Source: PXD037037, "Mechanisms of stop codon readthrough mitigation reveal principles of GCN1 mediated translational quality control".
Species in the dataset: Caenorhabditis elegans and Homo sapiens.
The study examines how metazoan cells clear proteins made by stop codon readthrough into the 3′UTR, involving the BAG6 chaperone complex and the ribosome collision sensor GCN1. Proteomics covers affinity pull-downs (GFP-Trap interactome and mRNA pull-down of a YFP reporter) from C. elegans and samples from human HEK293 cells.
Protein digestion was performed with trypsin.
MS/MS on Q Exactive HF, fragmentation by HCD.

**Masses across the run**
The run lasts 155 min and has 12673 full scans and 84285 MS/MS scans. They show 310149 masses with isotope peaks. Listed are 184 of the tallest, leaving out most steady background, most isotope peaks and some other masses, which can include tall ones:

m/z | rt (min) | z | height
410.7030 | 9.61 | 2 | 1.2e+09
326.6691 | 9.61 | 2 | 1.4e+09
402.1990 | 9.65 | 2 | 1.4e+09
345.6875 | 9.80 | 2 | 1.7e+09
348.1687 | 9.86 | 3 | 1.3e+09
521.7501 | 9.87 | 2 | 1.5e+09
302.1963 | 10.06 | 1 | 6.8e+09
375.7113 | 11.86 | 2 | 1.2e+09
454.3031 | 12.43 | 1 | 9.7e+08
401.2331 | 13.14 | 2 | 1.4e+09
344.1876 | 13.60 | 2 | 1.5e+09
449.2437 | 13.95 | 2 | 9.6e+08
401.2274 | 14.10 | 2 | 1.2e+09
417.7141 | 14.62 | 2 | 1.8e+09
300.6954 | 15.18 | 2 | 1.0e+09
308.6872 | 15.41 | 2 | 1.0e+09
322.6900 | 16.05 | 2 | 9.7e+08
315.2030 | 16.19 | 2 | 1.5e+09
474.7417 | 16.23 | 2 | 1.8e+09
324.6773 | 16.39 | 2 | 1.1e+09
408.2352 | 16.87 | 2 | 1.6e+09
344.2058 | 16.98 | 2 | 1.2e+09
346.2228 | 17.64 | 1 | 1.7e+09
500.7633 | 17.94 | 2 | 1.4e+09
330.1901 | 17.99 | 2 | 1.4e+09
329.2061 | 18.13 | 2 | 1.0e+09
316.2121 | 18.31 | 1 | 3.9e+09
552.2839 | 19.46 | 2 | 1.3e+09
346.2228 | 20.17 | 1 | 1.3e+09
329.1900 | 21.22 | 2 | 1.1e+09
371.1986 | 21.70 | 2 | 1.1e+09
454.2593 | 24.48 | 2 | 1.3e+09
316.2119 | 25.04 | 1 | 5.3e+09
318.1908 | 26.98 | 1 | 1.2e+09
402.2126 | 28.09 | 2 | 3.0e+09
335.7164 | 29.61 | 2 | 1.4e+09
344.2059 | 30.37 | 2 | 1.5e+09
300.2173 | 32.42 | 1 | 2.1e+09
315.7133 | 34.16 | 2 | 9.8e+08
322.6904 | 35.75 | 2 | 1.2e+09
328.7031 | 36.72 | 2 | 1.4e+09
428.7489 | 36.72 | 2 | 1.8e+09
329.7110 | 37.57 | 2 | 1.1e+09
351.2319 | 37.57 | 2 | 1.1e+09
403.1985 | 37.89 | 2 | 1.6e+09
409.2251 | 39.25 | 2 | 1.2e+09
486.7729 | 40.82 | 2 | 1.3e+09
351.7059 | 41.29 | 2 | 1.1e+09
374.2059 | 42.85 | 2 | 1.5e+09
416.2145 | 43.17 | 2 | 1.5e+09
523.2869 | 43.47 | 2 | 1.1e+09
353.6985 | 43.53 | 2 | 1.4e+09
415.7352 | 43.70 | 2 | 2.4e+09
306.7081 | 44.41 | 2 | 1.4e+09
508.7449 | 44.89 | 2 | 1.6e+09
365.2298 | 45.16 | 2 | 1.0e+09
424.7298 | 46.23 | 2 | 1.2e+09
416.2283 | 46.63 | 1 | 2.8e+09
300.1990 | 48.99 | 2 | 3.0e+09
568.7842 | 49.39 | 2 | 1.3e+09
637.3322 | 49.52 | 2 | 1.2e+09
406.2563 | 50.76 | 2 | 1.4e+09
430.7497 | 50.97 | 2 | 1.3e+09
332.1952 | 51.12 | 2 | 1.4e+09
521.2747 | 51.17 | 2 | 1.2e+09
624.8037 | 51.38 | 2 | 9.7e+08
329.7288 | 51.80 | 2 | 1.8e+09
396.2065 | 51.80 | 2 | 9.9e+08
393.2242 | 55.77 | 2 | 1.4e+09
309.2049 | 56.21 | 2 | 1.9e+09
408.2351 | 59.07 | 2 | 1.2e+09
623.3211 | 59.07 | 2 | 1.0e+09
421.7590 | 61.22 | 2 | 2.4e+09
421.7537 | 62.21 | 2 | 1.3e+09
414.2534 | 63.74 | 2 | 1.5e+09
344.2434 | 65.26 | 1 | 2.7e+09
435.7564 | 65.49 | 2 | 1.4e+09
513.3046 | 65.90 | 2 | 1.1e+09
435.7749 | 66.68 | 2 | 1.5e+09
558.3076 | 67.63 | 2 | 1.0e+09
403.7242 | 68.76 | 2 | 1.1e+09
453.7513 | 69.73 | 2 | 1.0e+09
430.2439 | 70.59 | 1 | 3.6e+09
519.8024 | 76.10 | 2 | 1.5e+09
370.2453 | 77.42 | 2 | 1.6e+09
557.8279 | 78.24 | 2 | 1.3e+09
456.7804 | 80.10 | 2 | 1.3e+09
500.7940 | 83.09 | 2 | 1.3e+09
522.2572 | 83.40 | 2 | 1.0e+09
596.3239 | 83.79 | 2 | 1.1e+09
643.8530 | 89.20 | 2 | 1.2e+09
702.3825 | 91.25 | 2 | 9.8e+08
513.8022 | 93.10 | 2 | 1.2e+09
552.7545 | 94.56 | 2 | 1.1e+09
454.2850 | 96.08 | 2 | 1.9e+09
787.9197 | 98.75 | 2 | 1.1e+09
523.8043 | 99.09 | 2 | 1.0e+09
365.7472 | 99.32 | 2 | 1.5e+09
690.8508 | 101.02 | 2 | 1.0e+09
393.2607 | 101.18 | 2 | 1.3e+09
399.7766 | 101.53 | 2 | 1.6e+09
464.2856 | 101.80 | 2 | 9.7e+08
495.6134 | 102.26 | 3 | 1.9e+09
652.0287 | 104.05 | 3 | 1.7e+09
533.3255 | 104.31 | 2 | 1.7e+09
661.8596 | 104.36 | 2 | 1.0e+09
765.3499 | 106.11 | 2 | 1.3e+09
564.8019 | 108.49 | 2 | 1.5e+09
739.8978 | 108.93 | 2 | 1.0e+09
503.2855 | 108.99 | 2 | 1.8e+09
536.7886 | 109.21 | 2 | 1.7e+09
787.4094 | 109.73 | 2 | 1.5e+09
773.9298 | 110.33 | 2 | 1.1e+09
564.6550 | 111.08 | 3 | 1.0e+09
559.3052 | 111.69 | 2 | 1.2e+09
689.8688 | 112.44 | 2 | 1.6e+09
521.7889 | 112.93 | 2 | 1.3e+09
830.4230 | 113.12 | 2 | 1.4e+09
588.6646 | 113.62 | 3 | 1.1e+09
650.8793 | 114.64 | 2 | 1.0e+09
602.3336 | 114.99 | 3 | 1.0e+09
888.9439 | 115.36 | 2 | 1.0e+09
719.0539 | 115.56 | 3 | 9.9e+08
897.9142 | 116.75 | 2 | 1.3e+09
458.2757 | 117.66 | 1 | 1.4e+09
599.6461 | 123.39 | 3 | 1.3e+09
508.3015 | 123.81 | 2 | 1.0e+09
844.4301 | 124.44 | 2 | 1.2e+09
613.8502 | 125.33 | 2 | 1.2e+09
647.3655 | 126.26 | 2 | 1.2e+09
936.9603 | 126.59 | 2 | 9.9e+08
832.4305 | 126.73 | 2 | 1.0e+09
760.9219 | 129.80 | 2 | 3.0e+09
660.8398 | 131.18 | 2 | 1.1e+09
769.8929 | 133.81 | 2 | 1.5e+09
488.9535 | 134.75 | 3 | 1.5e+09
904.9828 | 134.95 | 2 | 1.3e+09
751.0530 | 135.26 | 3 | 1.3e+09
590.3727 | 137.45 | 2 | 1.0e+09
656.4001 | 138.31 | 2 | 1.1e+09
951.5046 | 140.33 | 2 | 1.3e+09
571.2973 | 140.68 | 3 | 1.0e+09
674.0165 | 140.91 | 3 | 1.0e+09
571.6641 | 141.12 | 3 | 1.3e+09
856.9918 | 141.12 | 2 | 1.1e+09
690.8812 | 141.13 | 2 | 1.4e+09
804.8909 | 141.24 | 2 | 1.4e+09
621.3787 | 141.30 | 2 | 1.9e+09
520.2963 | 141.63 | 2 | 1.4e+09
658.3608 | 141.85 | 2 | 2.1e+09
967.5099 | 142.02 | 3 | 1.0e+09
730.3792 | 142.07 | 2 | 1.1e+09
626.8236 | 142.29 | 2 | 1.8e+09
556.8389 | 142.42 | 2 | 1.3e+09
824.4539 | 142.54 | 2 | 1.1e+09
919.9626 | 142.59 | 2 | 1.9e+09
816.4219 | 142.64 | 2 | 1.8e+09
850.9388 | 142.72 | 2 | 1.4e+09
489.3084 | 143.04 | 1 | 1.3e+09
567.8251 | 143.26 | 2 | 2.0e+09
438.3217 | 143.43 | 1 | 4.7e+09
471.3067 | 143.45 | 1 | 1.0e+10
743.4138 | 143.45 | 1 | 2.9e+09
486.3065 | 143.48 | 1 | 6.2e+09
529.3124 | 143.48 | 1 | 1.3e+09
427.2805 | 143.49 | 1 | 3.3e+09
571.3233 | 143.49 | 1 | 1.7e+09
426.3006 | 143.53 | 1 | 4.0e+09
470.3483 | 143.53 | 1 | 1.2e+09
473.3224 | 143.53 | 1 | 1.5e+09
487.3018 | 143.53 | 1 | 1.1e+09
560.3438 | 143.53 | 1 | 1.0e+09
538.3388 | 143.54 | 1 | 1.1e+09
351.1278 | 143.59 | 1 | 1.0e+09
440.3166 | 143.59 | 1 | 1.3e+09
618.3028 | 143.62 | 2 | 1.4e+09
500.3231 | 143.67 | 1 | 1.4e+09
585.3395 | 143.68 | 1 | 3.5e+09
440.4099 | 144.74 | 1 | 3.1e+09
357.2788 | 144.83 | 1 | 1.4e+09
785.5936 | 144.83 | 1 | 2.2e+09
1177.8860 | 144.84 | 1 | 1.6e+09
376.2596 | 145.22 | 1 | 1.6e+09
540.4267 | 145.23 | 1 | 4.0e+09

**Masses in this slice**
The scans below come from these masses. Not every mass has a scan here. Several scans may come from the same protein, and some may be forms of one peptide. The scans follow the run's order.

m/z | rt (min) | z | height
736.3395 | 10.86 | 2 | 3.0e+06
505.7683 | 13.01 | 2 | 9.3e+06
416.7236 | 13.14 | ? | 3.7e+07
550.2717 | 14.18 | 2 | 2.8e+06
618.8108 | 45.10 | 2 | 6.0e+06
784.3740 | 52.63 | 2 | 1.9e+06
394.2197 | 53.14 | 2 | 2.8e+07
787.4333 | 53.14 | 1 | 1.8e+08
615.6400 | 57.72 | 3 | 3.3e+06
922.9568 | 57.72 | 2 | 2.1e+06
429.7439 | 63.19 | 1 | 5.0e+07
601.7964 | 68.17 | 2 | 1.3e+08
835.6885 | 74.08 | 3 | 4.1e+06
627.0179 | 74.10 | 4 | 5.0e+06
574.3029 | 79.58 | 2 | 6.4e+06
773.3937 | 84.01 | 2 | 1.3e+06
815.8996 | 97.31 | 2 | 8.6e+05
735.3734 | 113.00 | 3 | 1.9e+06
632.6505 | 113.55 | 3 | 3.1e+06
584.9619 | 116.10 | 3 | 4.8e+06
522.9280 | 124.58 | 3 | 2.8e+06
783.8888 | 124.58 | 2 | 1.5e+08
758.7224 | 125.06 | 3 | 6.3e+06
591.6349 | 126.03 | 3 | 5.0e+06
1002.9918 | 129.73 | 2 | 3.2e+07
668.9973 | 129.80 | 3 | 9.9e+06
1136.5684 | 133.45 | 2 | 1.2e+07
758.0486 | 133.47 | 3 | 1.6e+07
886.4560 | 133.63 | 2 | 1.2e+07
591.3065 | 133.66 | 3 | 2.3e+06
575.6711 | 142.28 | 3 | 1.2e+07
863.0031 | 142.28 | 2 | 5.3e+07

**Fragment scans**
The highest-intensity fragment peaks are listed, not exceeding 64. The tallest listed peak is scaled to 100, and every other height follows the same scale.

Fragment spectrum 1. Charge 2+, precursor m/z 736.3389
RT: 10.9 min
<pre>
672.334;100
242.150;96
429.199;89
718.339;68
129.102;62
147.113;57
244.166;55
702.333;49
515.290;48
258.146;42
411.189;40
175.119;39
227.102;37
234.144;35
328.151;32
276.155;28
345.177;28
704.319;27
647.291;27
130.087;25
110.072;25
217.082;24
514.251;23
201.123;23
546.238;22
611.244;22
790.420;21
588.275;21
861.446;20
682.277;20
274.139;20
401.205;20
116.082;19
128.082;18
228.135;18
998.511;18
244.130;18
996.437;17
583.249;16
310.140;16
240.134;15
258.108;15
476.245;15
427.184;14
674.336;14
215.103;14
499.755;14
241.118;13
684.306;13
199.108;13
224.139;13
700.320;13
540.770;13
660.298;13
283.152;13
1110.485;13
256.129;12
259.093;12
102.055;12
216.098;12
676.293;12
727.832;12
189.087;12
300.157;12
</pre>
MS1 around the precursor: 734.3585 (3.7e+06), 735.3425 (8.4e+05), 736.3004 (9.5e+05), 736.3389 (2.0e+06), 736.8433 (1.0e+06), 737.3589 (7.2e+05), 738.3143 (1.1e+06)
Proposed peptide: SEQEHASNLNQSK (highly likely)
Assignments: [(147.113, "y1+"), (234.144, "y2+"), (476.245, "y4+"), (790.420, "y7+"), (861.446, "y8+"), (998.511, "y9+"), (499.755, "y9++"), (217.082, "b2+"), (611.244, "b5+"), (682.277, "b6+"), (996.437, "b9+"), (1110.485, "b10+"), (129.102, "y1-H2O+"), (130.087, "y1-NH3+"), (345.177, "y3-NH3+"), (684.306, "y12-NH3++"), (189.087, "a2+"), (583.249, "a5+"), (727.832, "parent-NH3++"), (102.055, "imm. E"), (110.072, "imm. H")]

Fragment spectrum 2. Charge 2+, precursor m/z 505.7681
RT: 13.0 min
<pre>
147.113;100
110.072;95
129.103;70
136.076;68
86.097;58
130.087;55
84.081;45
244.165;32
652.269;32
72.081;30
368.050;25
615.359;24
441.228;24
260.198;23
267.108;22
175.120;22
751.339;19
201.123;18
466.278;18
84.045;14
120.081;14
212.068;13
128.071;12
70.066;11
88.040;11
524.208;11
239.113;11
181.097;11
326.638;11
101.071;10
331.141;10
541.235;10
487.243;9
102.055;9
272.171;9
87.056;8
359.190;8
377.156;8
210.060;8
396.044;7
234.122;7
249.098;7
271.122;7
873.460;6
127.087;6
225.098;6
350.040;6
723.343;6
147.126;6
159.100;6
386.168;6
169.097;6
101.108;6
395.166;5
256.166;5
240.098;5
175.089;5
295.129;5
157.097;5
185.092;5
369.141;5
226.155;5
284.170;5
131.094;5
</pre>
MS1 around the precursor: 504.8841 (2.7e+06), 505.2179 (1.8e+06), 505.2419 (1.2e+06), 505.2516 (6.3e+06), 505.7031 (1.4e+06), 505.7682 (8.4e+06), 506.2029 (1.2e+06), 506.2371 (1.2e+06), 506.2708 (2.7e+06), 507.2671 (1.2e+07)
Proposed peptide: HEQEQVIK (almost certain)
Assignments: [(147.113, "y1+"), (260.198, "y2+"), (244.165, "y4++"), (873.460, "y7+"), (267.108, "b2+"), (395.166, "b3+"), (524.208, "b4+"), (652.269, "b5+"), (326.638, "b5++"), (751.339, "b6+"), (129.103, "y1-H2O+"), (130.087, "y1-NH3+"), (249.098, "b2-H2O+"), (377.156, "b3-H2O+"), (239.113, "a2+"), (723.343, "a6+"), (386.168, "int. QEQ"), (72.081, "imm. V"), (84.045, "imm. E-H2O"), (84.081, "imm. K-NH3"), (86.097, "imm. L/I"), (101.071, "imm. Q"), (101.108, "imm. K"), (102.055, "imm. E"), (110.072, "imm. H")]

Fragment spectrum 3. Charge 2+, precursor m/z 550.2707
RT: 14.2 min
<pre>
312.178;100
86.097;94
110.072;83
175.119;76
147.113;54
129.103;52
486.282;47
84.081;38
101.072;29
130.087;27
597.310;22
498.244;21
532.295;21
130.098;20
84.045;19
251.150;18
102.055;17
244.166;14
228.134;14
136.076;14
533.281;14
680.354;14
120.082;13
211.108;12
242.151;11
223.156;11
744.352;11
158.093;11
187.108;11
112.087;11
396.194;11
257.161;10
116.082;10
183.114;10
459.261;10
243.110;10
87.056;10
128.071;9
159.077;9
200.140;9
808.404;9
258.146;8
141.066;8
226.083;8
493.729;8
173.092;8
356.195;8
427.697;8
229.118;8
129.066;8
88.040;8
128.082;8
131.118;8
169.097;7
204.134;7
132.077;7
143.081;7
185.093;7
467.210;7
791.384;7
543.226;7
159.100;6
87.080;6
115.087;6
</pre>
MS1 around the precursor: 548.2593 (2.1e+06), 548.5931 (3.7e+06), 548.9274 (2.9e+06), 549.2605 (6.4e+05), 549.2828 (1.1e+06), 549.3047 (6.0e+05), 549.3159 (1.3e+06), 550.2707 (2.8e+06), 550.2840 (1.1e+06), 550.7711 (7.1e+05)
Proposed peptide: INQM(ox)VADHR (almost certain)
Assignments: [(175.119, "y1+"), (312.178, "y2+"), (498.244, "y4+"), (597.310, "y5+"), (744.352, "y6+"), (493.729, "y8++"), (228.134, "b2+"), (356.195, "b3+"), (158.093, "y1-NH3+"), (680.354, "y6-CH4SO+"), (808.404, "y7-CH4SO+"), (427.697, "y7-H2O++"), (211.108, "b2-NH3+"), (200.140, "a2+"), (243.110, "int. NQ"), (84.045, "imm. Q-NH3"), (86.097, "imm. L/I"), (87.056, "imm. N"), (88.040, "imm. D"), (101.072, "imm. Q"), (110.072, "imm. H"), (112.087, "imm. R-NH3")]

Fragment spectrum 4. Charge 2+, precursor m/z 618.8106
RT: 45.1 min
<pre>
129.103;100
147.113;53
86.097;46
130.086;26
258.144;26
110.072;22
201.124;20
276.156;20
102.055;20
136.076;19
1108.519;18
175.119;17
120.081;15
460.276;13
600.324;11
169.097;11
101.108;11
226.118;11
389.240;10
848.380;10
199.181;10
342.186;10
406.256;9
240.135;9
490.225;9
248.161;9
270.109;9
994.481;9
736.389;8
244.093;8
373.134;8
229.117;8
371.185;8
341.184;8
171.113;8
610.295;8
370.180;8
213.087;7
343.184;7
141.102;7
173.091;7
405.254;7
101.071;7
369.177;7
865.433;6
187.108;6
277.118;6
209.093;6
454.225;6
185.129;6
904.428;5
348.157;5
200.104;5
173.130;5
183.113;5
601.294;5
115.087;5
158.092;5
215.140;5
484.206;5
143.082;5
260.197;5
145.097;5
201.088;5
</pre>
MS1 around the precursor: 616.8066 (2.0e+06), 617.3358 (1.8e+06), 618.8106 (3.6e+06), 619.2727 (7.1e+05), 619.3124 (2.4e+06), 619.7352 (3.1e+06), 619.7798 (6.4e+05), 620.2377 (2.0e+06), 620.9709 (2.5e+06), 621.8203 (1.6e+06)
Proposed peptide: KNEEFEALEK (almost certain)
Assignments: [(147.113, "y1+"), (276.156, "y2+"), (389.240, "y3+"), (460.276, "y4+"), (736.389, "y6+"), (865.433, "y7+"), (994.481, "y8+"), (1108.519, "y9+"), (848.380, "b7+"), (129.103, "y1-H2O+"), (130.086, "y1-NH3+"), (258.144, "y2-H2O+"), (226.118, "b2-NH3+"), (484.206, "b4-NH3+"), (101.108, "a1+"), (610.295, "parent-NH3++"), (348.157, "int. FEA"), (373.134, "int. NEE"), (86.097, "imm. L/I"), (102.055, "imm. E"), (120.081, "imm. F")]

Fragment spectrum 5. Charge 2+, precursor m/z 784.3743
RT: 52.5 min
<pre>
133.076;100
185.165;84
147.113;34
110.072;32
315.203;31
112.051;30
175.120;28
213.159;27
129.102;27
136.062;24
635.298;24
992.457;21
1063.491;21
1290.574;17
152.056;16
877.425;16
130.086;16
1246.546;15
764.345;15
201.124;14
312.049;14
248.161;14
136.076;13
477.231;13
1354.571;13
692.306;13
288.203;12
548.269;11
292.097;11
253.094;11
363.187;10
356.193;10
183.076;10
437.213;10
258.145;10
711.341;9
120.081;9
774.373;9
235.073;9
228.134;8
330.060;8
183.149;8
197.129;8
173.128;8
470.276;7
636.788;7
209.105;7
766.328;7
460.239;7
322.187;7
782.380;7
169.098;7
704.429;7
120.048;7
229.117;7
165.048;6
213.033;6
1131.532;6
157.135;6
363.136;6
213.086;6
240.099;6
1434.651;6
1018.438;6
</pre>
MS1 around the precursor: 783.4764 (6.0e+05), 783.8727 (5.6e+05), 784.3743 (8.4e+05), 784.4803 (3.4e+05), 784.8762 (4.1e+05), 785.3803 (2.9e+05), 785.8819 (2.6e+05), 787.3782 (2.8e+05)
Proposed peptide: LAHDLEDAQVDADR (highly likely)
Assignments: [(175.120, "y1+"), (774.373, "y7+"), (1018.438, "y9+"), (1131.532, "y10+"), (1246.546, "y11+"), (692.306, "y12++"), (322.187, "b3+"), (437.213, "b4+"), (157.135, "a2+"), (110.072, "imm. H")]
Probable second peptide in the scan: LVGSM(ox)ADLESANSEK (2+), giving y1+ 147.113, b2+ 213.159, y3+ 363.187, y4+ 477.231, y5+ 548.269, y6+ 635.298, y7+ 764.345, y8+ 877.425, y9+ 992.457, y10+ 1063.491, y13+ 1354.571

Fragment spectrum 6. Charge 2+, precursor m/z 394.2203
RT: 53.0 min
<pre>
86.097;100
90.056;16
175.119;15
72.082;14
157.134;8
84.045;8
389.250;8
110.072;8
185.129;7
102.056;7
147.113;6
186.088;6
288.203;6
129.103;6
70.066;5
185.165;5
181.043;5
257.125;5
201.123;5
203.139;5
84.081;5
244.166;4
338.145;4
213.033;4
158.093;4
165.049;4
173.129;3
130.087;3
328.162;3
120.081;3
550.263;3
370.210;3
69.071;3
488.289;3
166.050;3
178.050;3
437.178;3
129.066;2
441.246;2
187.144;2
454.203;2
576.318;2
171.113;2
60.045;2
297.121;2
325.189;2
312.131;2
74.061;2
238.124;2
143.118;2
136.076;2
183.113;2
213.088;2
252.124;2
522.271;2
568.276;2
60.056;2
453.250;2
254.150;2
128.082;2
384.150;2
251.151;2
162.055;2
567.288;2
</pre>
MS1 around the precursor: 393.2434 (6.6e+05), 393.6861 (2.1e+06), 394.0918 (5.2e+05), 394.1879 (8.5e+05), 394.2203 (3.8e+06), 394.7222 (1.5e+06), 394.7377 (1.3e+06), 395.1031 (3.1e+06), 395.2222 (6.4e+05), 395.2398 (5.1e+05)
Proposed peptide: IAANAGSIA (almost certain)
Assignments: [(90.056, "y1+"), (203.139, "y2+"), (185.129, "b2+"), (370.210, "b4+"), (441.246, "b5+"), (567.288, "b7-H2O+"), (568.276, "b7-NH3+"), (157.134, "a2+"), (129.066, "int. AG"), (158.093, "int. AN-CO"), (173.129, "int. SI-CO"), (183.113, "int. SI-H2O"), (186.088, "int. AN"), (201.123, "int. SI"), (257.125, "int. AAN"), (328.162, "int. AANA"), (60.045, "imm. S"), (86.097, "imm. L/I")]

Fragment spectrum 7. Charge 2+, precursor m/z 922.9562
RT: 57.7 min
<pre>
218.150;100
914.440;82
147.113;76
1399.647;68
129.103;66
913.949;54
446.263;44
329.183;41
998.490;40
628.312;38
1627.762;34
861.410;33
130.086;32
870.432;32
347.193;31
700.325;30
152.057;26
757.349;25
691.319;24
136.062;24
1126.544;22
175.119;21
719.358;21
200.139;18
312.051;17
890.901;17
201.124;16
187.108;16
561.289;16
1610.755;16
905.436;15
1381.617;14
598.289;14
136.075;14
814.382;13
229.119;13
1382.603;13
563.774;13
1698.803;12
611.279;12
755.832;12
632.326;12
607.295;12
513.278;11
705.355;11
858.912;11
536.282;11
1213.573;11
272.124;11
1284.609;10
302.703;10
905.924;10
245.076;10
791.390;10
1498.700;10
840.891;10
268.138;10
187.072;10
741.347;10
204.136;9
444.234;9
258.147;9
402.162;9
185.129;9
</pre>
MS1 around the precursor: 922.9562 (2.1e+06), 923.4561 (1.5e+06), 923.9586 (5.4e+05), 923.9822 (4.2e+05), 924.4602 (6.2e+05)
Proposed peptide: QREVDELQQSADVEAK (almost certain)
Assignments: [(147.113, "y1+"), (218.150, "y2+"), (347.193, "y3+"), (446.263, "y4+"), (561.289, "y5+"), (632.326, "y6+"), (719.358, "y7+"), (513.278, "b4+"), (628.312, "b5+"), (757.349, "b6+"), (870.432, "b7+"), (998.490, "b8+"), (1126.544, "b9+"), (563.774, "b9++"), (1213.573, "b10+"), (607.295, "b10++"), (1284.609, "b11+"), (1399.647, "b12+"), (700.325, "b12++"), (1498.700, "b13+"), (1627.762, "b14+"), (814.382, "b14++"), (1698.803, "b15+"), (129.103, "y1-H2O+"), (130.086, "y1-NH3+"), (200.139, "y2-H2O+"), (201.124, "y2-NH3+"), (329.183, "y3-H2O+"), (268.138, "b2-NH3+"), (611.279, "b5-NH3+"), (598.289, "b10-H2O++"), (691.319, "b12-H2O++"), (741.347, "b13-NH3++"), (840.891, "b15-H2O++"), (913.949, "parent-H2O++"), (914.440, "parent-NH3++"), (187.072, "int. AD"), (229.119, "int. EV"), (245.076, "int. DE"), (402.162, "int. QSAD")]

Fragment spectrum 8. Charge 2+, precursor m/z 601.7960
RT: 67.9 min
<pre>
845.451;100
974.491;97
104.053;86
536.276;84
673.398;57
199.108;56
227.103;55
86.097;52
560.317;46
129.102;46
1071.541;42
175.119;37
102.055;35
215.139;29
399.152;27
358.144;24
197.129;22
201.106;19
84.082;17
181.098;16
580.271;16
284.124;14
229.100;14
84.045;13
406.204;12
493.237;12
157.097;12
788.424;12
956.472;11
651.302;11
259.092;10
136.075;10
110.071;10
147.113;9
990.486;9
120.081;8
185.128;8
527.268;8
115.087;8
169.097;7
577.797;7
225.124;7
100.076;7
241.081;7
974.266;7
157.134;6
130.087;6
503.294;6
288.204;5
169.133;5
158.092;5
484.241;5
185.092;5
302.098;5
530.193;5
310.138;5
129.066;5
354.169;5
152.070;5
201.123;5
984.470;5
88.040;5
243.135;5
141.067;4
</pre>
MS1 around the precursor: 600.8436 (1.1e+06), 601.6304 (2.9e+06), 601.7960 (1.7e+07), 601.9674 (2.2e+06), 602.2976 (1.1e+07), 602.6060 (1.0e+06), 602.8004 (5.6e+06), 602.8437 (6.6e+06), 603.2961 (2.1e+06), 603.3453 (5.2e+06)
Proposed peptide: MPEGDLGNTIR (almost certain)
Assignments: [(175.119, "y1+"), (288.204, "y2+"), (503.294, "y4+"), (560.317, "y5+"), (673.398, "y6+"), (788.424, "y7+"), (845.451, "y8+"), (974.491, "y9+"), (1071.541, "y10+"), (536.276, "y10++"), (229.100, "b2+"), (358.144, "b3+"), (530.193, "b5+"), (158.092, "y1-NH3+"), (956.472, "y9-H2O+"), (527.268, "y10-H2O++"), (201.106, "a2+"), (197.129, "int. TI-H2O"), (199.108, "int. PE-CO"), (215.139, "int. TI"), (227.103, "int. PE"), (284.124, "int. PEG"), (302.098, "int. EGD"), (399.152, "int. PEGD"), (84.045, "imm. E-H2O"), (86.097, "imm. L/I"), (88.040, "imm. D"), (102.055, "imm. E"), (104.053, "imm. M")]

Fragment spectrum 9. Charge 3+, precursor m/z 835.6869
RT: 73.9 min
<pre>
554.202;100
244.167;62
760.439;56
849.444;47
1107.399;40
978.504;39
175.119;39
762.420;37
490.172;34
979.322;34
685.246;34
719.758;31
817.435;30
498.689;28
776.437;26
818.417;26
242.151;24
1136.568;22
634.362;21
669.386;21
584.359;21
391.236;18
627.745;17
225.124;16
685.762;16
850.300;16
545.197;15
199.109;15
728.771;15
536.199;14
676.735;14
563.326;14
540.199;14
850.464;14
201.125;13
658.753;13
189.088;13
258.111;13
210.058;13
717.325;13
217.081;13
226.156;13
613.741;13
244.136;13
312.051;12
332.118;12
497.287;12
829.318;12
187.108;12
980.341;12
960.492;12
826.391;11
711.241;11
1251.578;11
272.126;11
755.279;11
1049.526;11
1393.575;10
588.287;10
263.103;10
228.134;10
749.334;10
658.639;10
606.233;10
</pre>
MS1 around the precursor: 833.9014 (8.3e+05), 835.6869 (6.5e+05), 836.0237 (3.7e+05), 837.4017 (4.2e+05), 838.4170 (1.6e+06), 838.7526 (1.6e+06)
Proposed peptide: SEDHHDEEQFDSAESGAAATFPK (almost certain)
Assignments: [(244.167, "y2+"), (391.236, "y3+"), (563.326, "y5+"), (634.362, "y6+"), (762.420, "y8+"), (849.444, "y9+"), (978.504, "y10+"), (1049.526, "y11+"), (1136.568, "y12+"), (1251.578, "y13+"), (217.081, "b2+"), (606.233, "b5+"), (850.300, "b7+"), (979.322, "b8+"), (490.172, "b8++"), (1107.399, "b9+"), (554.202, "b9++"), (627.745, "b10++"), (685.246, "b11++"), (728.771, "b12++"), (226.156, "y2-H2O+"), (960.492, "y10-H2O+"), (545.197, "b9-H2O++"), (676.735, "b11-NH3++"), (719.758, "b12-H2O++"), (755.279, "b13-H2O++"), (189.088, "a2+"), (258.111, "int. EQ"), (263.103, "int. FD")]

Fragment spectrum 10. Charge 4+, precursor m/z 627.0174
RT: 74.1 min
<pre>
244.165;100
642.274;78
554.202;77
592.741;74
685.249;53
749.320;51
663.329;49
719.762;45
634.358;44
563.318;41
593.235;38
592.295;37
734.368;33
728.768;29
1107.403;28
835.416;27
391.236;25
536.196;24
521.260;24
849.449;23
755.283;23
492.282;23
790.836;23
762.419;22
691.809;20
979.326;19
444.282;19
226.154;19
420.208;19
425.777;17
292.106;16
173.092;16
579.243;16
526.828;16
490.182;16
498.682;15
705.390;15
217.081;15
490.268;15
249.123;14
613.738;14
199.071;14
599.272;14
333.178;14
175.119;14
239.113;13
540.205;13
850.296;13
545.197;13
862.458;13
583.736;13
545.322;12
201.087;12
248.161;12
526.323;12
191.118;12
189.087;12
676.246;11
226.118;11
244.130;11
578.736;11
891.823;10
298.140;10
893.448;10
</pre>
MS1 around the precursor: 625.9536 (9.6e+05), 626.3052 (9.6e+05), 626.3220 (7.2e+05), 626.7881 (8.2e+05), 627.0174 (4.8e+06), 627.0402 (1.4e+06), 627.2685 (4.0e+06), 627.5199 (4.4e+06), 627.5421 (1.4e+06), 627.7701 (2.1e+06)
Same neutral mass as scan 9, at another charge and at about the same time. Shared peaks include scan 9's b11++, b12++, y2+, y3+, y5+, y6+, y8+ and y9+.
Proposed peptide: SEDHHDEEQFDSAESGAAATFPK (almost certain)
Assignments: [(244.165, "y2+"), (391.236, "y3+"), (492.282, "y4+"), (563.318, "y5+"), (634.358, "y6+"), (705.390, "y7+"), (762.419, "y8+"), (849.449, "y9+"), (217.081, "b2+"), (850.296, "b7+"), (979.326, "b8+"), (490.182, "b8++"), (1107.403, "b9+"), (554.202, "b9++"), (685.249, "b11++"), (728.768, "b12++"), (226.154, "y2-H2O+"), (199.071, "b2-H2O+"), (545.197, "b9-H2O++"), (676.246, "b11-H2O++"), (719.762, "b12-H2O++"), (755.283, "b13-H2O++"), (891.823, "b16-H2O++"), (189.087, "a2+"), (173.092, "int. AT"), (201.087, "int. AE"), (226.118, "int. AAT-H2O"), (244.130, "int. AAT"), (249.123, "int. TF")]

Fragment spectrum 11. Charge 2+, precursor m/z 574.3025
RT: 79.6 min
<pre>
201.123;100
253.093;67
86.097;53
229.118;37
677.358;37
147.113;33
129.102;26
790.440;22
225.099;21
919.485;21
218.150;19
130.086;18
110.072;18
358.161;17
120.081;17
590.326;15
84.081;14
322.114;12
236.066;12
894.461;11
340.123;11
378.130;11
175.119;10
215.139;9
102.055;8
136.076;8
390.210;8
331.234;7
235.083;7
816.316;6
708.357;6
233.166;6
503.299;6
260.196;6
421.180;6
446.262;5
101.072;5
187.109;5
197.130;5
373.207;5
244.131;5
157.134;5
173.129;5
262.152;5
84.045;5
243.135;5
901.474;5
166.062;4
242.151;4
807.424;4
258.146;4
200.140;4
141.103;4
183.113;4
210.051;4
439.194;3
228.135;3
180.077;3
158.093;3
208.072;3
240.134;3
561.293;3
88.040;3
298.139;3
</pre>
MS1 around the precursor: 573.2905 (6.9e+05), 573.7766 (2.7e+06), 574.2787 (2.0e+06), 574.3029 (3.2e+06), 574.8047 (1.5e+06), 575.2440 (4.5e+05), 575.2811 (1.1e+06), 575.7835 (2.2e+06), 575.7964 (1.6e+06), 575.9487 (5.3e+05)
Proposed peptide: DIELSSIQSR (almost certain)
Assignments: [(175.119, "y1+"), (262.152, "y2+"), (390.210, "y3+"), (503.299, "y4+"), (590.326, "y5+"), (677.358, "y6+"), (790.440, "y7+"), (919.485, "y8+"), (229.118, "b2+"), (358.161, "b3+"), (158.093, "y1-NH3+"), (901.474, "y8-H2O+"), (88.040, "a1+"), (201.123, "a2+"), (215.139, "int. IE-CO"), (242.151, "int. IQ"), (243.135, "int. IE"), (84.045, "imm. E-H2O"), (86.097, "imm. L/I"), (101.072, "imm. Q"), (102.055, "imm. E")]

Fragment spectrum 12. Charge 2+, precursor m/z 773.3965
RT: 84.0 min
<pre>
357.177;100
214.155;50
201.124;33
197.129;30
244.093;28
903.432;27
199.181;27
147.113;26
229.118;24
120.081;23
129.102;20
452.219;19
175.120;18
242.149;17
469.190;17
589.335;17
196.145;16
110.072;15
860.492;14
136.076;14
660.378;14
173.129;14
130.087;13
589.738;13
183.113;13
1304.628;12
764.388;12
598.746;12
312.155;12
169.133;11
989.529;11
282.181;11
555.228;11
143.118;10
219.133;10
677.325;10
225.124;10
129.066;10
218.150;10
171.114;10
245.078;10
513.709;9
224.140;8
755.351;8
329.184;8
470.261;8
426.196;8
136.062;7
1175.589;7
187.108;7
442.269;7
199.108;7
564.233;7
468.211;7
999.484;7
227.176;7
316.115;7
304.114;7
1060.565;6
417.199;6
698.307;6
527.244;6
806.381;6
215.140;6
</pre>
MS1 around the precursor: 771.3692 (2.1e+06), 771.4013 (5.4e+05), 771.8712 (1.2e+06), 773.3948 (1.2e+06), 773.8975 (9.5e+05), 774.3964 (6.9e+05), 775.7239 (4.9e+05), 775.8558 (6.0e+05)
Proposed peptide: QIEDAESLASGNLAK (almost certain)
Assignments: [(147.113, "y1+"), (218.150, "y2+"), (589.335, "y6+"), (660.378, "y7+"), (860.492, "y9+"), (989.529, "y10+"), (1060.565, "y11+"), (1175.589, "y12+"), (1304.628, "y13+"), (242.149, "b2+"), (129.102, "y1-H2O+"), (130.087, "y1-NH3+"), (201.124, "y2-NH3+"), (224.140, "b2-H2O+"), (225.124, "b2-NH3+"), (468.211, "b4-H2O+"), (469.190, "b4-NH3+"), (214.155, "a2+"), (764.388, "parent-H2O++"), (316.115, "int. EDA"), (329.184, "int. LASG")]

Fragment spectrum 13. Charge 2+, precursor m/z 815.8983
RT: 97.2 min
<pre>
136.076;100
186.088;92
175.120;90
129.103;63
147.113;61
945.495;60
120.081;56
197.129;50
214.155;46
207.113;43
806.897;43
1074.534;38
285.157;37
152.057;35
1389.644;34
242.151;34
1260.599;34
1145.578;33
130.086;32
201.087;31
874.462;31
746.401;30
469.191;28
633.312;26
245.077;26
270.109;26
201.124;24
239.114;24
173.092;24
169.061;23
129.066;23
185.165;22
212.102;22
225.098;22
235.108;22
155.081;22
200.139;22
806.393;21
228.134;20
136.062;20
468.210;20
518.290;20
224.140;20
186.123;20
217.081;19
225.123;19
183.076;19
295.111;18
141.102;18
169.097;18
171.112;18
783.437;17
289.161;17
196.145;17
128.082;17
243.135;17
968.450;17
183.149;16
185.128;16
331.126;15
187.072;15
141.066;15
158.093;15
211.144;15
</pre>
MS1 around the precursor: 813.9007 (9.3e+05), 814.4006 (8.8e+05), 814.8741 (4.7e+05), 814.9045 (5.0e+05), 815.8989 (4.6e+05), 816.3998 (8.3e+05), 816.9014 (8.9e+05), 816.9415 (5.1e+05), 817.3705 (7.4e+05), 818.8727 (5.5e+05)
Proposed peptide: QLEDAEAQLC(cam)ALNR (almost certain)
Assignments: [(175.120, "y1+"), (289.161, "y2+"), (633.312, "y5+"), (746.401, "y6+"), (874.462, "y7+"), (945.495, "y8+"), (1074.534, "y9+"), (1145.578, "y10+"), (1260.599, "y11+"), (1389.644, "y12+"), (242.151, "b2+"), (158.093, "y1-NH3+"), (224.140, "b2-H2O+"), (225.123, "b2-NH3+"), (468.210, "b4-H2O+"), (469.191, "b4-NH3+"), (214.155, "a2+"), (806.897, "parent-H2O++")]

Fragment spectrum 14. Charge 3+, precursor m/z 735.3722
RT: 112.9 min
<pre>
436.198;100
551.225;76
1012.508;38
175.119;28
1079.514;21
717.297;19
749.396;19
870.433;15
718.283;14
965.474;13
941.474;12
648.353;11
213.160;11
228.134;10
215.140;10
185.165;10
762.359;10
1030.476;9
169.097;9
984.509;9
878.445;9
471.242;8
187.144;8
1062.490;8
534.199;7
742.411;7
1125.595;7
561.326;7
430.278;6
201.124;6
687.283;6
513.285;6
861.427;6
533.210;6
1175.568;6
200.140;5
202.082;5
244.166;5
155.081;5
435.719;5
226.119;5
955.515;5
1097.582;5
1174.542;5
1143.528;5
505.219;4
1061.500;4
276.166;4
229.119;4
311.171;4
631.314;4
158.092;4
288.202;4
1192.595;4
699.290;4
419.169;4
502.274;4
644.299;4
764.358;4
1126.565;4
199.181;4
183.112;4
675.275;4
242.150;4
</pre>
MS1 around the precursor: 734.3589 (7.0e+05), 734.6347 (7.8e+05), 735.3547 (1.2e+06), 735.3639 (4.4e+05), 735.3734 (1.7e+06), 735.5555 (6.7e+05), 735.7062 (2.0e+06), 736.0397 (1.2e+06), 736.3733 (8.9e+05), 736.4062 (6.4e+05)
Proposed peptide: LRQDLEDAAINSETSMAALR (almost certain)
Assignments: [(175.119, "y1+"), (288.202, "y2+"), (430.278, "y4+"), (561.326, "y5+"), (648.353, "y6+"), (749.396, "y7+"), (878.445, "y8+"), (965.474, "y9+"), (1079.514, "y10+"), (1192.595, "y11+"), (513.285, "b4+"), (870.433, "b7+"), (435.719, "b7++"), (941.474, "b8+"), (471.242, "b8++"), (1012.508, "b9+"), (1125.595, "b10+"), (158.092, "y1-NH3+"), (631.314, "y6-NH3+"), (861.427, "y8-NH3+"), (1061.500, "y10-H2O+"), (1062.490, "y10-NH3+"), (1175.568, "y11-NH3+"), (984.509, "a9+")]

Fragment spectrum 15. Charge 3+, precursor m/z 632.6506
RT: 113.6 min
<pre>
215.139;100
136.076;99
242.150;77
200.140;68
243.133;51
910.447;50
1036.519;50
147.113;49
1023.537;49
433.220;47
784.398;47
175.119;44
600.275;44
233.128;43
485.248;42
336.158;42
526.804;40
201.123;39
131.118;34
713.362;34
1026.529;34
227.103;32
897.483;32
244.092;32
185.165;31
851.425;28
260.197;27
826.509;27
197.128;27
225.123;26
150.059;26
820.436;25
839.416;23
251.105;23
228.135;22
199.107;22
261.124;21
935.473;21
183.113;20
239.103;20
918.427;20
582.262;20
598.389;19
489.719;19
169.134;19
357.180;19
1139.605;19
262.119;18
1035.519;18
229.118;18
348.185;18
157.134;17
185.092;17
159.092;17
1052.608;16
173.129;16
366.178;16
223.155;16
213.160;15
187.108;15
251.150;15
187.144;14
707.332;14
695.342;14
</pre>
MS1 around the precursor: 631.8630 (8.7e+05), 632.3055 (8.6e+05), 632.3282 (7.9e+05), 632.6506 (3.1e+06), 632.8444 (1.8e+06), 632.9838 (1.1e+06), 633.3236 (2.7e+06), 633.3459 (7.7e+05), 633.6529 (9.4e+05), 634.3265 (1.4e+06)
Proposed peptide: LEGDVNELEIALDHSNK (almost certain)
Assignments: [(147.113, "y1+"), (348.185, "y3+"), (485.248, "y4+"), (600.275, "y5+"), (713.362, "y6+"), (357.180, "y6++"), (784.398, "y7+"), (897.483, "y8+"), (1026.529, "y9+"), (1139.605, "y10+"), (243.133, "b2+"), (582.262, "y5-H2O+"), (695.342, "y6-H2O+"), (225.123, "b2-H2O+"), (215.139, "a2+"), (366.178, "int. LDH")]

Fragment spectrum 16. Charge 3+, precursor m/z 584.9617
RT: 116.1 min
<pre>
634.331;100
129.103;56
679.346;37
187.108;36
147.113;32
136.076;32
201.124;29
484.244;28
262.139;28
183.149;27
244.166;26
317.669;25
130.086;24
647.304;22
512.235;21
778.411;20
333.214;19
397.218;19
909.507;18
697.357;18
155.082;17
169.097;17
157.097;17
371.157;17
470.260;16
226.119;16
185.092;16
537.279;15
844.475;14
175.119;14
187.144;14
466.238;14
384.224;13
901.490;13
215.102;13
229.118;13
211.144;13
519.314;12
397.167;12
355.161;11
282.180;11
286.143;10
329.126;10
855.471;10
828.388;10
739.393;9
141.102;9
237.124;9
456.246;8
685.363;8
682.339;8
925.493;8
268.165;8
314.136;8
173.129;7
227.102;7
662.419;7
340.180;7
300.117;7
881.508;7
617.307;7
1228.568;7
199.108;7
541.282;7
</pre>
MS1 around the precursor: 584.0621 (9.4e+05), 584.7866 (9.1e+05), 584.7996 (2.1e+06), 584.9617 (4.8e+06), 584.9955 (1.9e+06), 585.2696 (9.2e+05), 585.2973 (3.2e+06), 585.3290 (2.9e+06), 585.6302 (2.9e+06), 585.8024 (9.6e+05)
Proposed peptide: LPSAGVGDMFVC(cam)SVK(cm)K (more likely than not)
Assignments: [(147.113, "y1+"), (333.214, "y2+"), (519.314, "y4+"), (679.346, "y5+"), (340.180, "y5++"), (778.411, "y6+"), (925.493, "y7+"), (1228.568, "y10+"), (211.144, "b2+"), (697.357, "b8+"), (828.388, "b9+"), (129.103, "y1-H2O+"), (130.086, "y1-NH3+"), (183.149, "a2+")]

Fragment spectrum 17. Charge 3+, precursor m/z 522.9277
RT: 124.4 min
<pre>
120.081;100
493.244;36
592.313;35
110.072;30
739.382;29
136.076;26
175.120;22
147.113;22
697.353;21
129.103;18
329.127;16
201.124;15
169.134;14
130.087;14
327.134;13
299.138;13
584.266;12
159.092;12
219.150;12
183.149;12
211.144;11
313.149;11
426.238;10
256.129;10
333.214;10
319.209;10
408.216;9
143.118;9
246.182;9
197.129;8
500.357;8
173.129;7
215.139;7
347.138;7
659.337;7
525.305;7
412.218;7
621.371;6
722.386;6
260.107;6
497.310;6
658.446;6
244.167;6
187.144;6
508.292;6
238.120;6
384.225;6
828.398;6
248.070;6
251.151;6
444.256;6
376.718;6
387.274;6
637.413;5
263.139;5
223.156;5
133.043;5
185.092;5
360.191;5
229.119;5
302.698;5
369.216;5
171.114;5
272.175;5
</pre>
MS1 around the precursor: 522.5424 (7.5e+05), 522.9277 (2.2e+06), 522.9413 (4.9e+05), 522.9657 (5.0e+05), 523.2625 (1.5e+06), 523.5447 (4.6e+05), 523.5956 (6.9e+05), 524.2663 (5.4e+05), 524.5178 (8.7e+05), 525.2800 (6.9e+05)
Proposed peptide: LPSAGVGDMFVC(cam)SVK (almost certain)
Assignments: [(147.113, "y1+"), (246.182, "y2+"), (333.214, "y3+"), (493.244, "y4+"), (592.313, "y5+"), (739.382, "y6+"), (211.144, "b2+"), (369.216, "b4+"), (426.238, "b5+"), (525.305, "b6+"), (697.353, "b8+"), (828.398, "b9+"), (129.103, "y1-H2O+"), (130.087, "y1-NH3+"), (238.120, "y4-H2O++"), (183.149, "a2+"), (497.310, "a6+"), (185.092, "int. PS"), (248.070, "int. C(cam)S"), (256.129, "int. PSA"), (260.107, "int. VC(cam)"), (313.149, "int. PSAG"), (329.127, "int. VC(cam)S-H2O"), (347.138, "int. VC(cam)S"), (412.218, "int. PSAGV"), (120.081, "imm. F"), (133.043, "imm. C(cam)")]

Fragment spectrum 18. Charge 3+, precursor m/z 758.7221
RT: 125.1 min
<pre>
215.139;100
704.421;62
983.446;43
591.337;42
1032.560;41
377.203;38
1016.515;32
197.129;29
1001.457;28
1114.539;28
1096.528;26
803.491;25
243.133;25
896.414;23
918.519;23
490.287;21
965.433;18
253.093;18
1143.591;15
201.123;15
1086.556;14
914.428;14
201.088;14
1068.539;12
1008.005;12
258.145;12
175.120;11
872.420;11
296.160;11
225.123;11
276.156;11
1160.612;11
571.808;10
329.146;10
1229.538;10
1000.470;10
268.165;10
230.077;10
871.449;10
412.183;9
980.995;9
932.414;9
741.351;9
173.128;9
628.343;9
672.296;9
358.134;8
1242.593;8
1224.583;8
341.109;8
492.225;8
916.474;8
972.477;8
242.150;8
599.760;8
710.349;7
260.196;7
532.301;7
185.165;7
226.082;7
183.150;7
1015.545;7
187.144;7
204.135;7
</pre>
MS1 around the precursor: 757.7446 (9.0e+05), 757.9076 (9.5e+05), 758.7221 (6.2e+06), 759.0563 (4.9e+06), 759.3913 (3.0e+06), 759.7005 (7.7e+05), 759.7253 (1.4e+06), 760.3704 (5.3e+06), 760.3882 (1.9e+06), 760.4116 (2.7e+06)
Proposed peptide: ELAEERADSLQNDVLTLTEK (almost certain)
Assignments: [(276.156, "y2+"), (377.203, "y3+"), (490.287, "y4+"), (591.337, "y5+"), (704.421, "y6+"), (803.491, "y7+"), (918.519, "y8+"), (1032.560, "y9+"), (1160.612, "y10+"), (916.474, "y16++"), (980.995, "y17++"), (1016.515, "y18++"), (243.133, "b2+"), (914.428, "b8+"), (1001.457, "b9+"), (1114.539, "b10+"), (1242.593, "b11+"), (258.145, "y2-H2O+"), (1015.545, "y9-NH3+"), (1143.591, "y10-NH3+"), (571.808, "y10-H2O++"), (628.343, "y11-H2O++"), (972.477, "y17-NH3++"), (1008.005, "y18-NH3++"), (225.123, "b2-H2O+"), (296.160, "b3-H2O+"), (710.349, "b6-H2O+"), (896.414, "b8-H2O+"), (983.446, "b9-H2O+"), (492.225, "b9-H2O++"), (1096.528, "b10-H2O+"), (1224.583, "b11-H2O+"), (215.139, "a2+"), (173.128, "int. SL-CO"), (201.088, "int. AE"), (201.123, "int. SL"), (230.077, "int. ND"), (242.150, "int. LQ"), (329.146, "int. NDV"), (358.134, "int. QND")]

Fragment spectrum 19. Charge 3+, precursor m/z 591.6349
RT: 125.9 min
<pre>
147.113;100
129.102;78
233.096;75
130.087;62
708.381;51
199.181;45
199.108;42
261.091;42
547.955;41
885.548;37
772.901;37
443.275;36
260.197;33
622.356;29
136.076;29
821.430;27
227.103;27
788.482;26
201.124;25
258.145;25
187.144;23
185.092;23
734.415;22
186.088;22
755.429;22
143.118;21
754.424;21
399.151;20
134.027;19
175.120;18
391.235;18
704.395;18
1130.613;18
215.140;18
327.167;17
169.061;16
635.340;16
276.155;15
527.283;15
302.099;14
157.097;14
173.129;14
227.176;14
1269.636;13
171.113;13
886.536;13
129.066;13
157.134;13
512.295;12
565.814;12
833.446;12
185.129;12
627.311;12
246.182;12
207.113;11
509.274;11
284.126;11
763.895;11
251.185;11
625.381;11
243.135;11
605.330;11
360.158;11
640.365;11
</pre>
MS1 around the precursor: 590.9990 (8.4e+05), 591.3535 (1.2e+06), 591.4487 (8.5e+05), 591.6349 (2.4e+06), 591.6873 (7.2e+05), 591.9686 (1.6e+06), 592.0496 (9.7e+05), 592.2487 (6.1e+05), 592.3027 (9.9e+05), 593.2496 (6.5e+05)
Proposed peptide: MPEGDLGNTIREALEK (highly likely)
Assignments: [(147.113, "y1+"), (276.155, "y2+"), (1130.613, "y10+"), (565.814, "y10++"), (622.356, "y11++"), (708.381, "y13++"), (772.901, "y14++"), (821.430, "y15++"), (547.955, "y15+++"), (129.102, "y1-H2O+"), (130.087, "y1-NH3+"), (258.145, "y2-H2O+"), (763.895, "y14-H2O++"), (284.126, "int. PEG"), (302.099, "int. EGD"), (399.151, "int. PEGD")]

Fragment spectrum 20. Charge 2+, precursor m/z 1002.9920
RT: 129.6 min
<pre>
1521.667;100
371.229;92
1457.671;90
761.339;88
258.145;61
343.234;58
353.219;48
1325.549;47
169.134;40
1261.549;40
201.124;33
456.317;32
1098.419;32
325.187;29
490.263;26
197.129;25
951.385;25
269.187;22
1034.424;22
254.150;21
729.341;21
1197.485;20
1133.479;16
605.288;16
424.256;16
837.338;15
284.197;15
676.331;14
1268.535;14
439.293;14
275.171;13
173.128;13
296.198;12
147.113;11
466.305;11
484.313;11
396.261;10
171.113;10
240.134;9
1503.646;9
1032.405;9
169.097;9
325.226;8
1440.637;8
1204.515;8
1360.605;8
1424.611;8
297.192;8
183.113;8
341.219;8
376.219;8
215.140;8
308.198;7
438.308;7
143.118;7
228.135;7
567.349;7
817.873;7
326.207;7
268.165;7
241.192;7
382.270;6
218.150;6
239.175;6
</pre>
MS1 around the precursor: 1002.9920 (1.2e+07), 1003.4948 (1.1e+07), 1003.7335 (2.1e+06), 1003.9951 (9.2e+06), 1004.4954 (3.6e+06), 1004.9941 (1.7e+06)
Proposed peptide: ISLGLPVGAVM(ox)N(deam)C(cam)ADNTGAK (highly likely)
Assignments: [(147.113, "y1+"), (218.150, "y2+"), (275.171, "y3+"), (376.219, "y4+"), (490.263, "y5+"), (605.288, "y6+"), (676.331, "y7+"), (951.385, "y9+"), (1098.419, "y10+"), (1197.485, "y11+"), (1268.535, "y12+"), (1325.549, "y13+"), (1424.611, "y14+"), (1521.667, "y15+"), (761.339, "y15++"), (817.873, "y16++"), (201.124, "b2+"), (371.229, "b4+"), (484.313, "b5+"), (258.145, "y3-NH3+"), (1034.424, "y10-CH4SO+"), (1261.549, "y13-CH4SO+"), (1457.671, "y15-CH4SO+"), (1503.646, "y15-H2O+"), (729.341, "y15-CH4SO++"), (183.113, "b2-H2O+"), (296.198, "b3-H2O+"), (353.219, "b4-H2O+"), (466.305, "b5-H2O+"), (173.128, "a2+"), (343.234, "a4+"), (456.317, "a5+"), (143.118, "int. LG-CO"), (169.134, "int. PV-CO"), (171.113, "int. LG"), (197.129, "int. PV"), (228.135, "int. VGA"), (254.150, "int. PVG"), (268.165, "int. GLP"), (284.197, "int. LGL"), (325.187, "int. PVGA"), (424.256, "int. PVGAV")]

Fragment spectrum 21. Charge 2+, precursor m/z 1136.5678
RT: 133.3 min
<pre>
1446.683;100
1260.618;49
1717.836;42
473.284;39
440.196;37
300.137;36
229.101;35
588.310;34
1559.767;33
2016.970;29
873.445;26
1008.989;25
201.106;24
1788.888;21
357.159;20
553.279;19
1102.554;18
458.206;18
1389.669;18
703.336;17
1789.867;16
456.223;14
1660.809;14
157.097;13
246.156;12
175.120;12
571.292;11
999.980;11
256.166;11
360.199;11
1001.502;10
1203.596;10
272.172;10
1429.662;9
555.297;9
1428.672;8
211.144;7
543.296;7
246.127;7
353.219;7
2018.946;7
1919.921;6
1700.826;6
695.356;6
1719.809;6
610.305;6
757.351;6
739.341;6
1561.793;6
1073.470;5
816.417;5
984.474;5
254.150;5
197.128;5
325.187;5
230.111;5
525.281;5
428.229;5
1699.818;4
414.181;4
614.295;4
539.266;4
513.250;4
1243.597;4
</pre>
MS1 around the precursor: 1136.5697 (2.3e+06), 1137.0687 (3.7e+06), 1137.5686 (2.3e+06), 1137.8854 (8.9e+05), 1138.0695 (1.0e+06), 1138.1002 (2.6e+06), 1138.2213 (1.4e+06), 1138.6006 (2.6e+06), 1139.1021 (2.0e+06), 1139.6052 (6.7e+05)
Proposed peptide: GVVPMAGTIGEGTTQGLDDLNAR (almost certain)
Assignments: [(175.120, "y1+"), (246.156, "y2+"), (360.199, "y3+"), (473.284, "y4+"), (588.310, "y5+"), (703.336, "y6+"), (816.417, "y7+"), (873.445, "y8+"), (1001.502, "y9+"), (1102.554, "y10+"), (1203.596, "y11+"), (1260.618, "y12+"), (1389.669, "y13+"), (1446.683, "y14+"), (1559.767, "y15+"), (1660.809, "y16+"), (1717.836, "y17+"), (1788.888, "y18+"), (1919.921, "y19+"), (2016.970, "y20+"), (1008.989, "y20++"), (157.097, "b2+"), (256.166, "b3+"), (353.219, "b4+"), (555.297, "b6+"), (984.474, "y9-NH3+"), (1243.597, "y12-NH3+"), (1428.672, "y14-H2O+"), (1429.662, "y14-NH3+"), (1699.818, "y17-H2O+"), (999.980, "y20-H2O++"), (695.356, "b8-H2O+"), (197.128, "int. VP"), (201.106, "int. PM-CO"), (229.101, "int. PM"), (300.137, "int. PMA"), (357.159, "int. PMAG"), (458.206, "int. PMAGT"), (571.292, "int. PMAGTI"), (1700.826, "y17-H2O+ 13C")]

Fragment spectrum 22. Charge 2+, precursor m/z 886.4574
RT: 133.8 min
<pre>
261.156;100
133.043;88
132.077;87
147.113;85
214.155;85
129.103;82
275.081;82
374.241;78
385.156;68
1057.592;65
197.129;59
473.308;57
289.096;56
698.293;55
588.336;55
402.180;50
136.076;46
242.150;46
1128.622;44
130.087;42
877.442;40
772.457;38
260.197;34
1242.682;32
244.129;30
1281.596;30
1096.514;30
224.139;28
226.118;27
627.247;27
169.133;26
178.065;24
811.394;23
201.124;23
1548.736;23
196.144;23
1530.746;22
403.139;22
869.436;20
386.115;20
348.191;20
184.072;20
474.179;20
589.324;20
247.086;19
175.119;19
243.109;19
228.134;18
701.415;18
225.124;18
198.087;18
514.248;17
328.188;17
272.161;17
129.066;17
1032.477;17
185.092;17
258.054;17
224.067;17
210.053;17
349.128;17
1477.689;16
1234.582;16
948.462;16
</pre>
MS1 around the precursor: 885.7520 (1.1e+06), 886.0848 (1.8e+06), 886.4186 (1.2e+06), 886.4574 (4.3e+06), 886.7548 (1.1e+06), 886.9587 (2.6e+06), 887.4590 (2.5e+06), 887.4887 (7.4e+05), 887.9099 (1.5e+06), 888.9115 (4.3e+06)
Proposed peptide: QLC(cam)QNAGLDALDVLNK (almost certain)
Assignments: [(147.113, "y1+"), (261.156, "y2+"), (374.241, "y3+"), (473.308, "y4+"), (588.336, "y5+"), (701.415, "y6+"), (772.457, "y7+"), (1057.592, "y10+"), (1128.622, "y11+"), (1242.682, "y12+"), (1530.746, "y14+"), (242.150, "b2+"), (402.180, "b3+"), (129.103, "y1-H2O+"), (130.087, "y1-NH3+"), (244.129, "y2-NH3+"), (224.139, "b2-H2O+"), (225.124, "b2-NH3+"), (385.156, "b3-NH3+"), (698.293, "b6-NH3+"), (1281.596, "b12-H2O+"), (214.155, "a2+"), (877.442, "parent-H2O++"), (129.066, "int. AG"), (228.134, "int. LN"), (243.109, "int. QN"), (289.096, "int. C(cam)Q"), (328.188, "int. LDV"), (403.139, "int. C(cam)QN"), (474.179, "int. C(cam)QNA"), (133.043, "imm. C(cam)")]

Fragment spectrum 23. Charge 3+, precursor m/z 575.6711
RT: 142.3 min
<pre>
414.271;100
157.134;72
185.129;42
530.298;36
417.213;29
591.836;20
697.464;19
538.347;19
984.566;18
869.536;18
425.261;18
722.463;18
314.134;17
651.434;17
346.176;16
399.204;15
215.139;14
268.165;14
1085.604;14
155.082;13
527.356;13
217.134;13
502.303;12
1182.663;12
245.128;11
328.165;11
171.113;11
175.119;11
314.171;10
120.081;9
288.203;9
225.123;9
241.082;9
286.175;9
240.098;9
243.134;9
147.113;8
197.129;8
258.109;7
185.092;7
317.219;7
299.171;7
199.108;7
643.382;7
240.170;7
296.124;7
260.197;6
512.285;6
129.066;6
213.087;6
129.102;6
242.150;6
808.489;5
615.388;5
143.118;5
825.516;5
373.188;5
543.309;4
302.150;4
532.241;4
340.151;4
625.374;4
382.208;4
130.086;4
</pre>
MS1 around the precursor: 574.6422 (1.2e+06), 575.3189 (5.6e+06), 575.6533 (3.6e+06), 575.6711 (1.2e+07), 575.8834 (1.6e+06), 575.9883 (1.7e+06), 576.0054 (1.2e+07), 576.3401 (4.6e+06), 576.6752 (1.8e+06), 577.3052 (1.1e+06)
Proposed peptide: PFTALLQEQGIIPGIK (almost certain)
Assignments: [(147.113, "y1+"), (260.197, "y2+"), (317.219, "y3+"), (414.271, "y4+"), (527.356, "y5+"), (697.464, "y7+"), (825.516, "y8+"), (245.128, "b2+"), (346.176, "b3+"), (417.213, "b4+"), (530.298, "b5+"), (643.382, "b6+"), (129.102, "y1-H2O+"), (130.086, "y1-NH3+"), (808.489, "y8-NH3+"), (328.165, "b3-H2O+"), (399.204, "b4-H2O+"), (512.285, "b5-H2O+"), (625.374, "b6-H2O+"), (217.134, "a2+"), (502.303, "a5+"), (615.388, "a6+"), (268.165, "int. IPG"), (286.175, "int. TAL"), (299.171, "int. QGI"), (120.081, "imm. F")]

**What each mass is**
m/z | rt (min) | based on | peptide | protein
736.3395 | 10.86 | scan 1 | SEQEHASNLNQSK | myo-5
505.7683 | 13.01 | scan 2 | HEQEQVIK | myo-5
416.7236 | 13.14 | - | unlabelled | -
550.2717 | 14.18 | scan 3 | INQM(ox)VADHR | dnc-1
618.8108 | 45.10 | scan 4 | KNEEFEALEK | myo-5
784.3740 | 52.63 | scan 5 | LAHDLEDAQVDADR | myo-5
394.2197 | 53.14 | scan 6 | IAANAGSIA | rpl-23
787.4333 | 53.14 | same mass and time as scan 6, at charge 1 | IAANAGSIA | rpl-23
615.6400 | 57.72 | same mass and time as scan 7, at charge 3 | QREVDELQQSADVEAK | myo-5
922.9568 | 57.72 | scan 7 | QREVDELQQSADVEAK | myo-5
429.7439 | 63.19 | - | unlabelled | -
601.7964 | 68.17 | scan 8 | MPEGDLGNTIR | iff-1
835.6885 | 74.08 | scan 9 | SEDHHDEEQFDSAESGAAATFPK | iff-1
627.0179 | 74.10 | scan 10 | SEDHHDEEQFDSAESGAAATFPK | iff-1
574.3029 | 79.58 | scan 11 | DIELSSIQSR | myo-5
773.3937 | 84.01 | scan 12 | QIEDAESLASGNLAK | myo-5
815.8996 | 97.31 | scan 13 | QLEDAEAQLC(cam)ALNR | myo-5
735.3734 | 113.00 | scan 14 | LRQDLEDAAINSETSMAALR | myo-5
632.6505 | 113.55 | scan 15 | LEGDVNELEIALDHSNK | myo-5
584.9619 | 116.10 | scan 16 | LPSAGVGDMFVC(cam)SVK(cm)K (uncertain) | rpl-23, if the peptide is right
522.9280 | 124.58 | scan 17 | LPSAGVGDMFVC(cam)SVK | rpl-23
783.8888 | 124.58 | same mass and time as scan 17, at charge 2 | LPSAGVGDMFVC(cam)SVK | rpl-23
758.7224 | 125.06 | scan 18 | ELAEERADSLQNDVLTLTEK | dnc-1
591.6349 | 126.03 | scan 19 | MPEGDLGNTIREALEK | iff-1
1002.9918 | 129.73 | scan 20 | ISLGLPVGAVM(ox)N(deam)C(cam)ADNTGAK | rpl-23
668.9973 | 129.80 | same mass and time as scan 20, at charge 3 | ISLGLPVGAVM(ox)N(deam)C(cam)ADNTGAK | rpl-23
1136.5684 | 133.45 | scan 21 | GVVPMAGTIGEGTTQGLDDLNAR | aldo-1
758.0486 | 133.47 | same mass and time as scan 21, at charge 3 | GVVPMAGTIGEGTTQGLDDLNAR | aldo-1
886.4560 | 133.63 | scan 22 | QLC(cam)QNAGLDALDVLNK | cct-7
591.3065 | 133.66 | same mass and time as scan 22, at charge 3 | QLC(cam)QNAGLDALDVLNK | cct-7
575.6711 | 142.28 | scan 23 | PFTALLQEQGIIPGIK | aldo-1
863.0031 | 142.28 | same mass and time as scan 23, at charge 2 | PFTALLQEQGIIPGIK | aldo-1

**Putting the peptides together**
- Scans 1, 2, 4, 5, 7, 11, 12, 13, 14 and 15: 10 peptides of MYOsin heavy chain structural genes (myo-5, Q21000). These scans cover residues 855-864, 1084-1091, 1094-1103, 1184-1203, 1235-1250, 1300-1313, 1431-1444, 1628-1644, 1781-1793 and 1891-1905 of its 1974 residues.
- Scans 3 and 18: 2 peptides of Dynactin subunit 1 (dnc-1, E2JKZ0). These scans cover residues 414-433 and 1109-1117 of its 1351 residues.
- Scans 6, 17 and 20: 3 peptides of Large ribosomal subunit protein uL14 (rpl-23, P48158). These scans cover residues 16-35, 52-66 and 132-140 of its 140 residues. Scan 16 may belong here too.
- Scans 8, 9, 10 and 19: 3 peptides of Eukaryotic translation initiation factor 5A-1 (iff-1, P34563). These scans cover residues 2-24 and 119-134 of its 161 residues.
- Scans 21 and 23: 2 peptides of Fructose-bisphosphate aldolase 1 (aldo-1, P54216). These scans cover residues 93-108 and 112-134 of its 366 residues.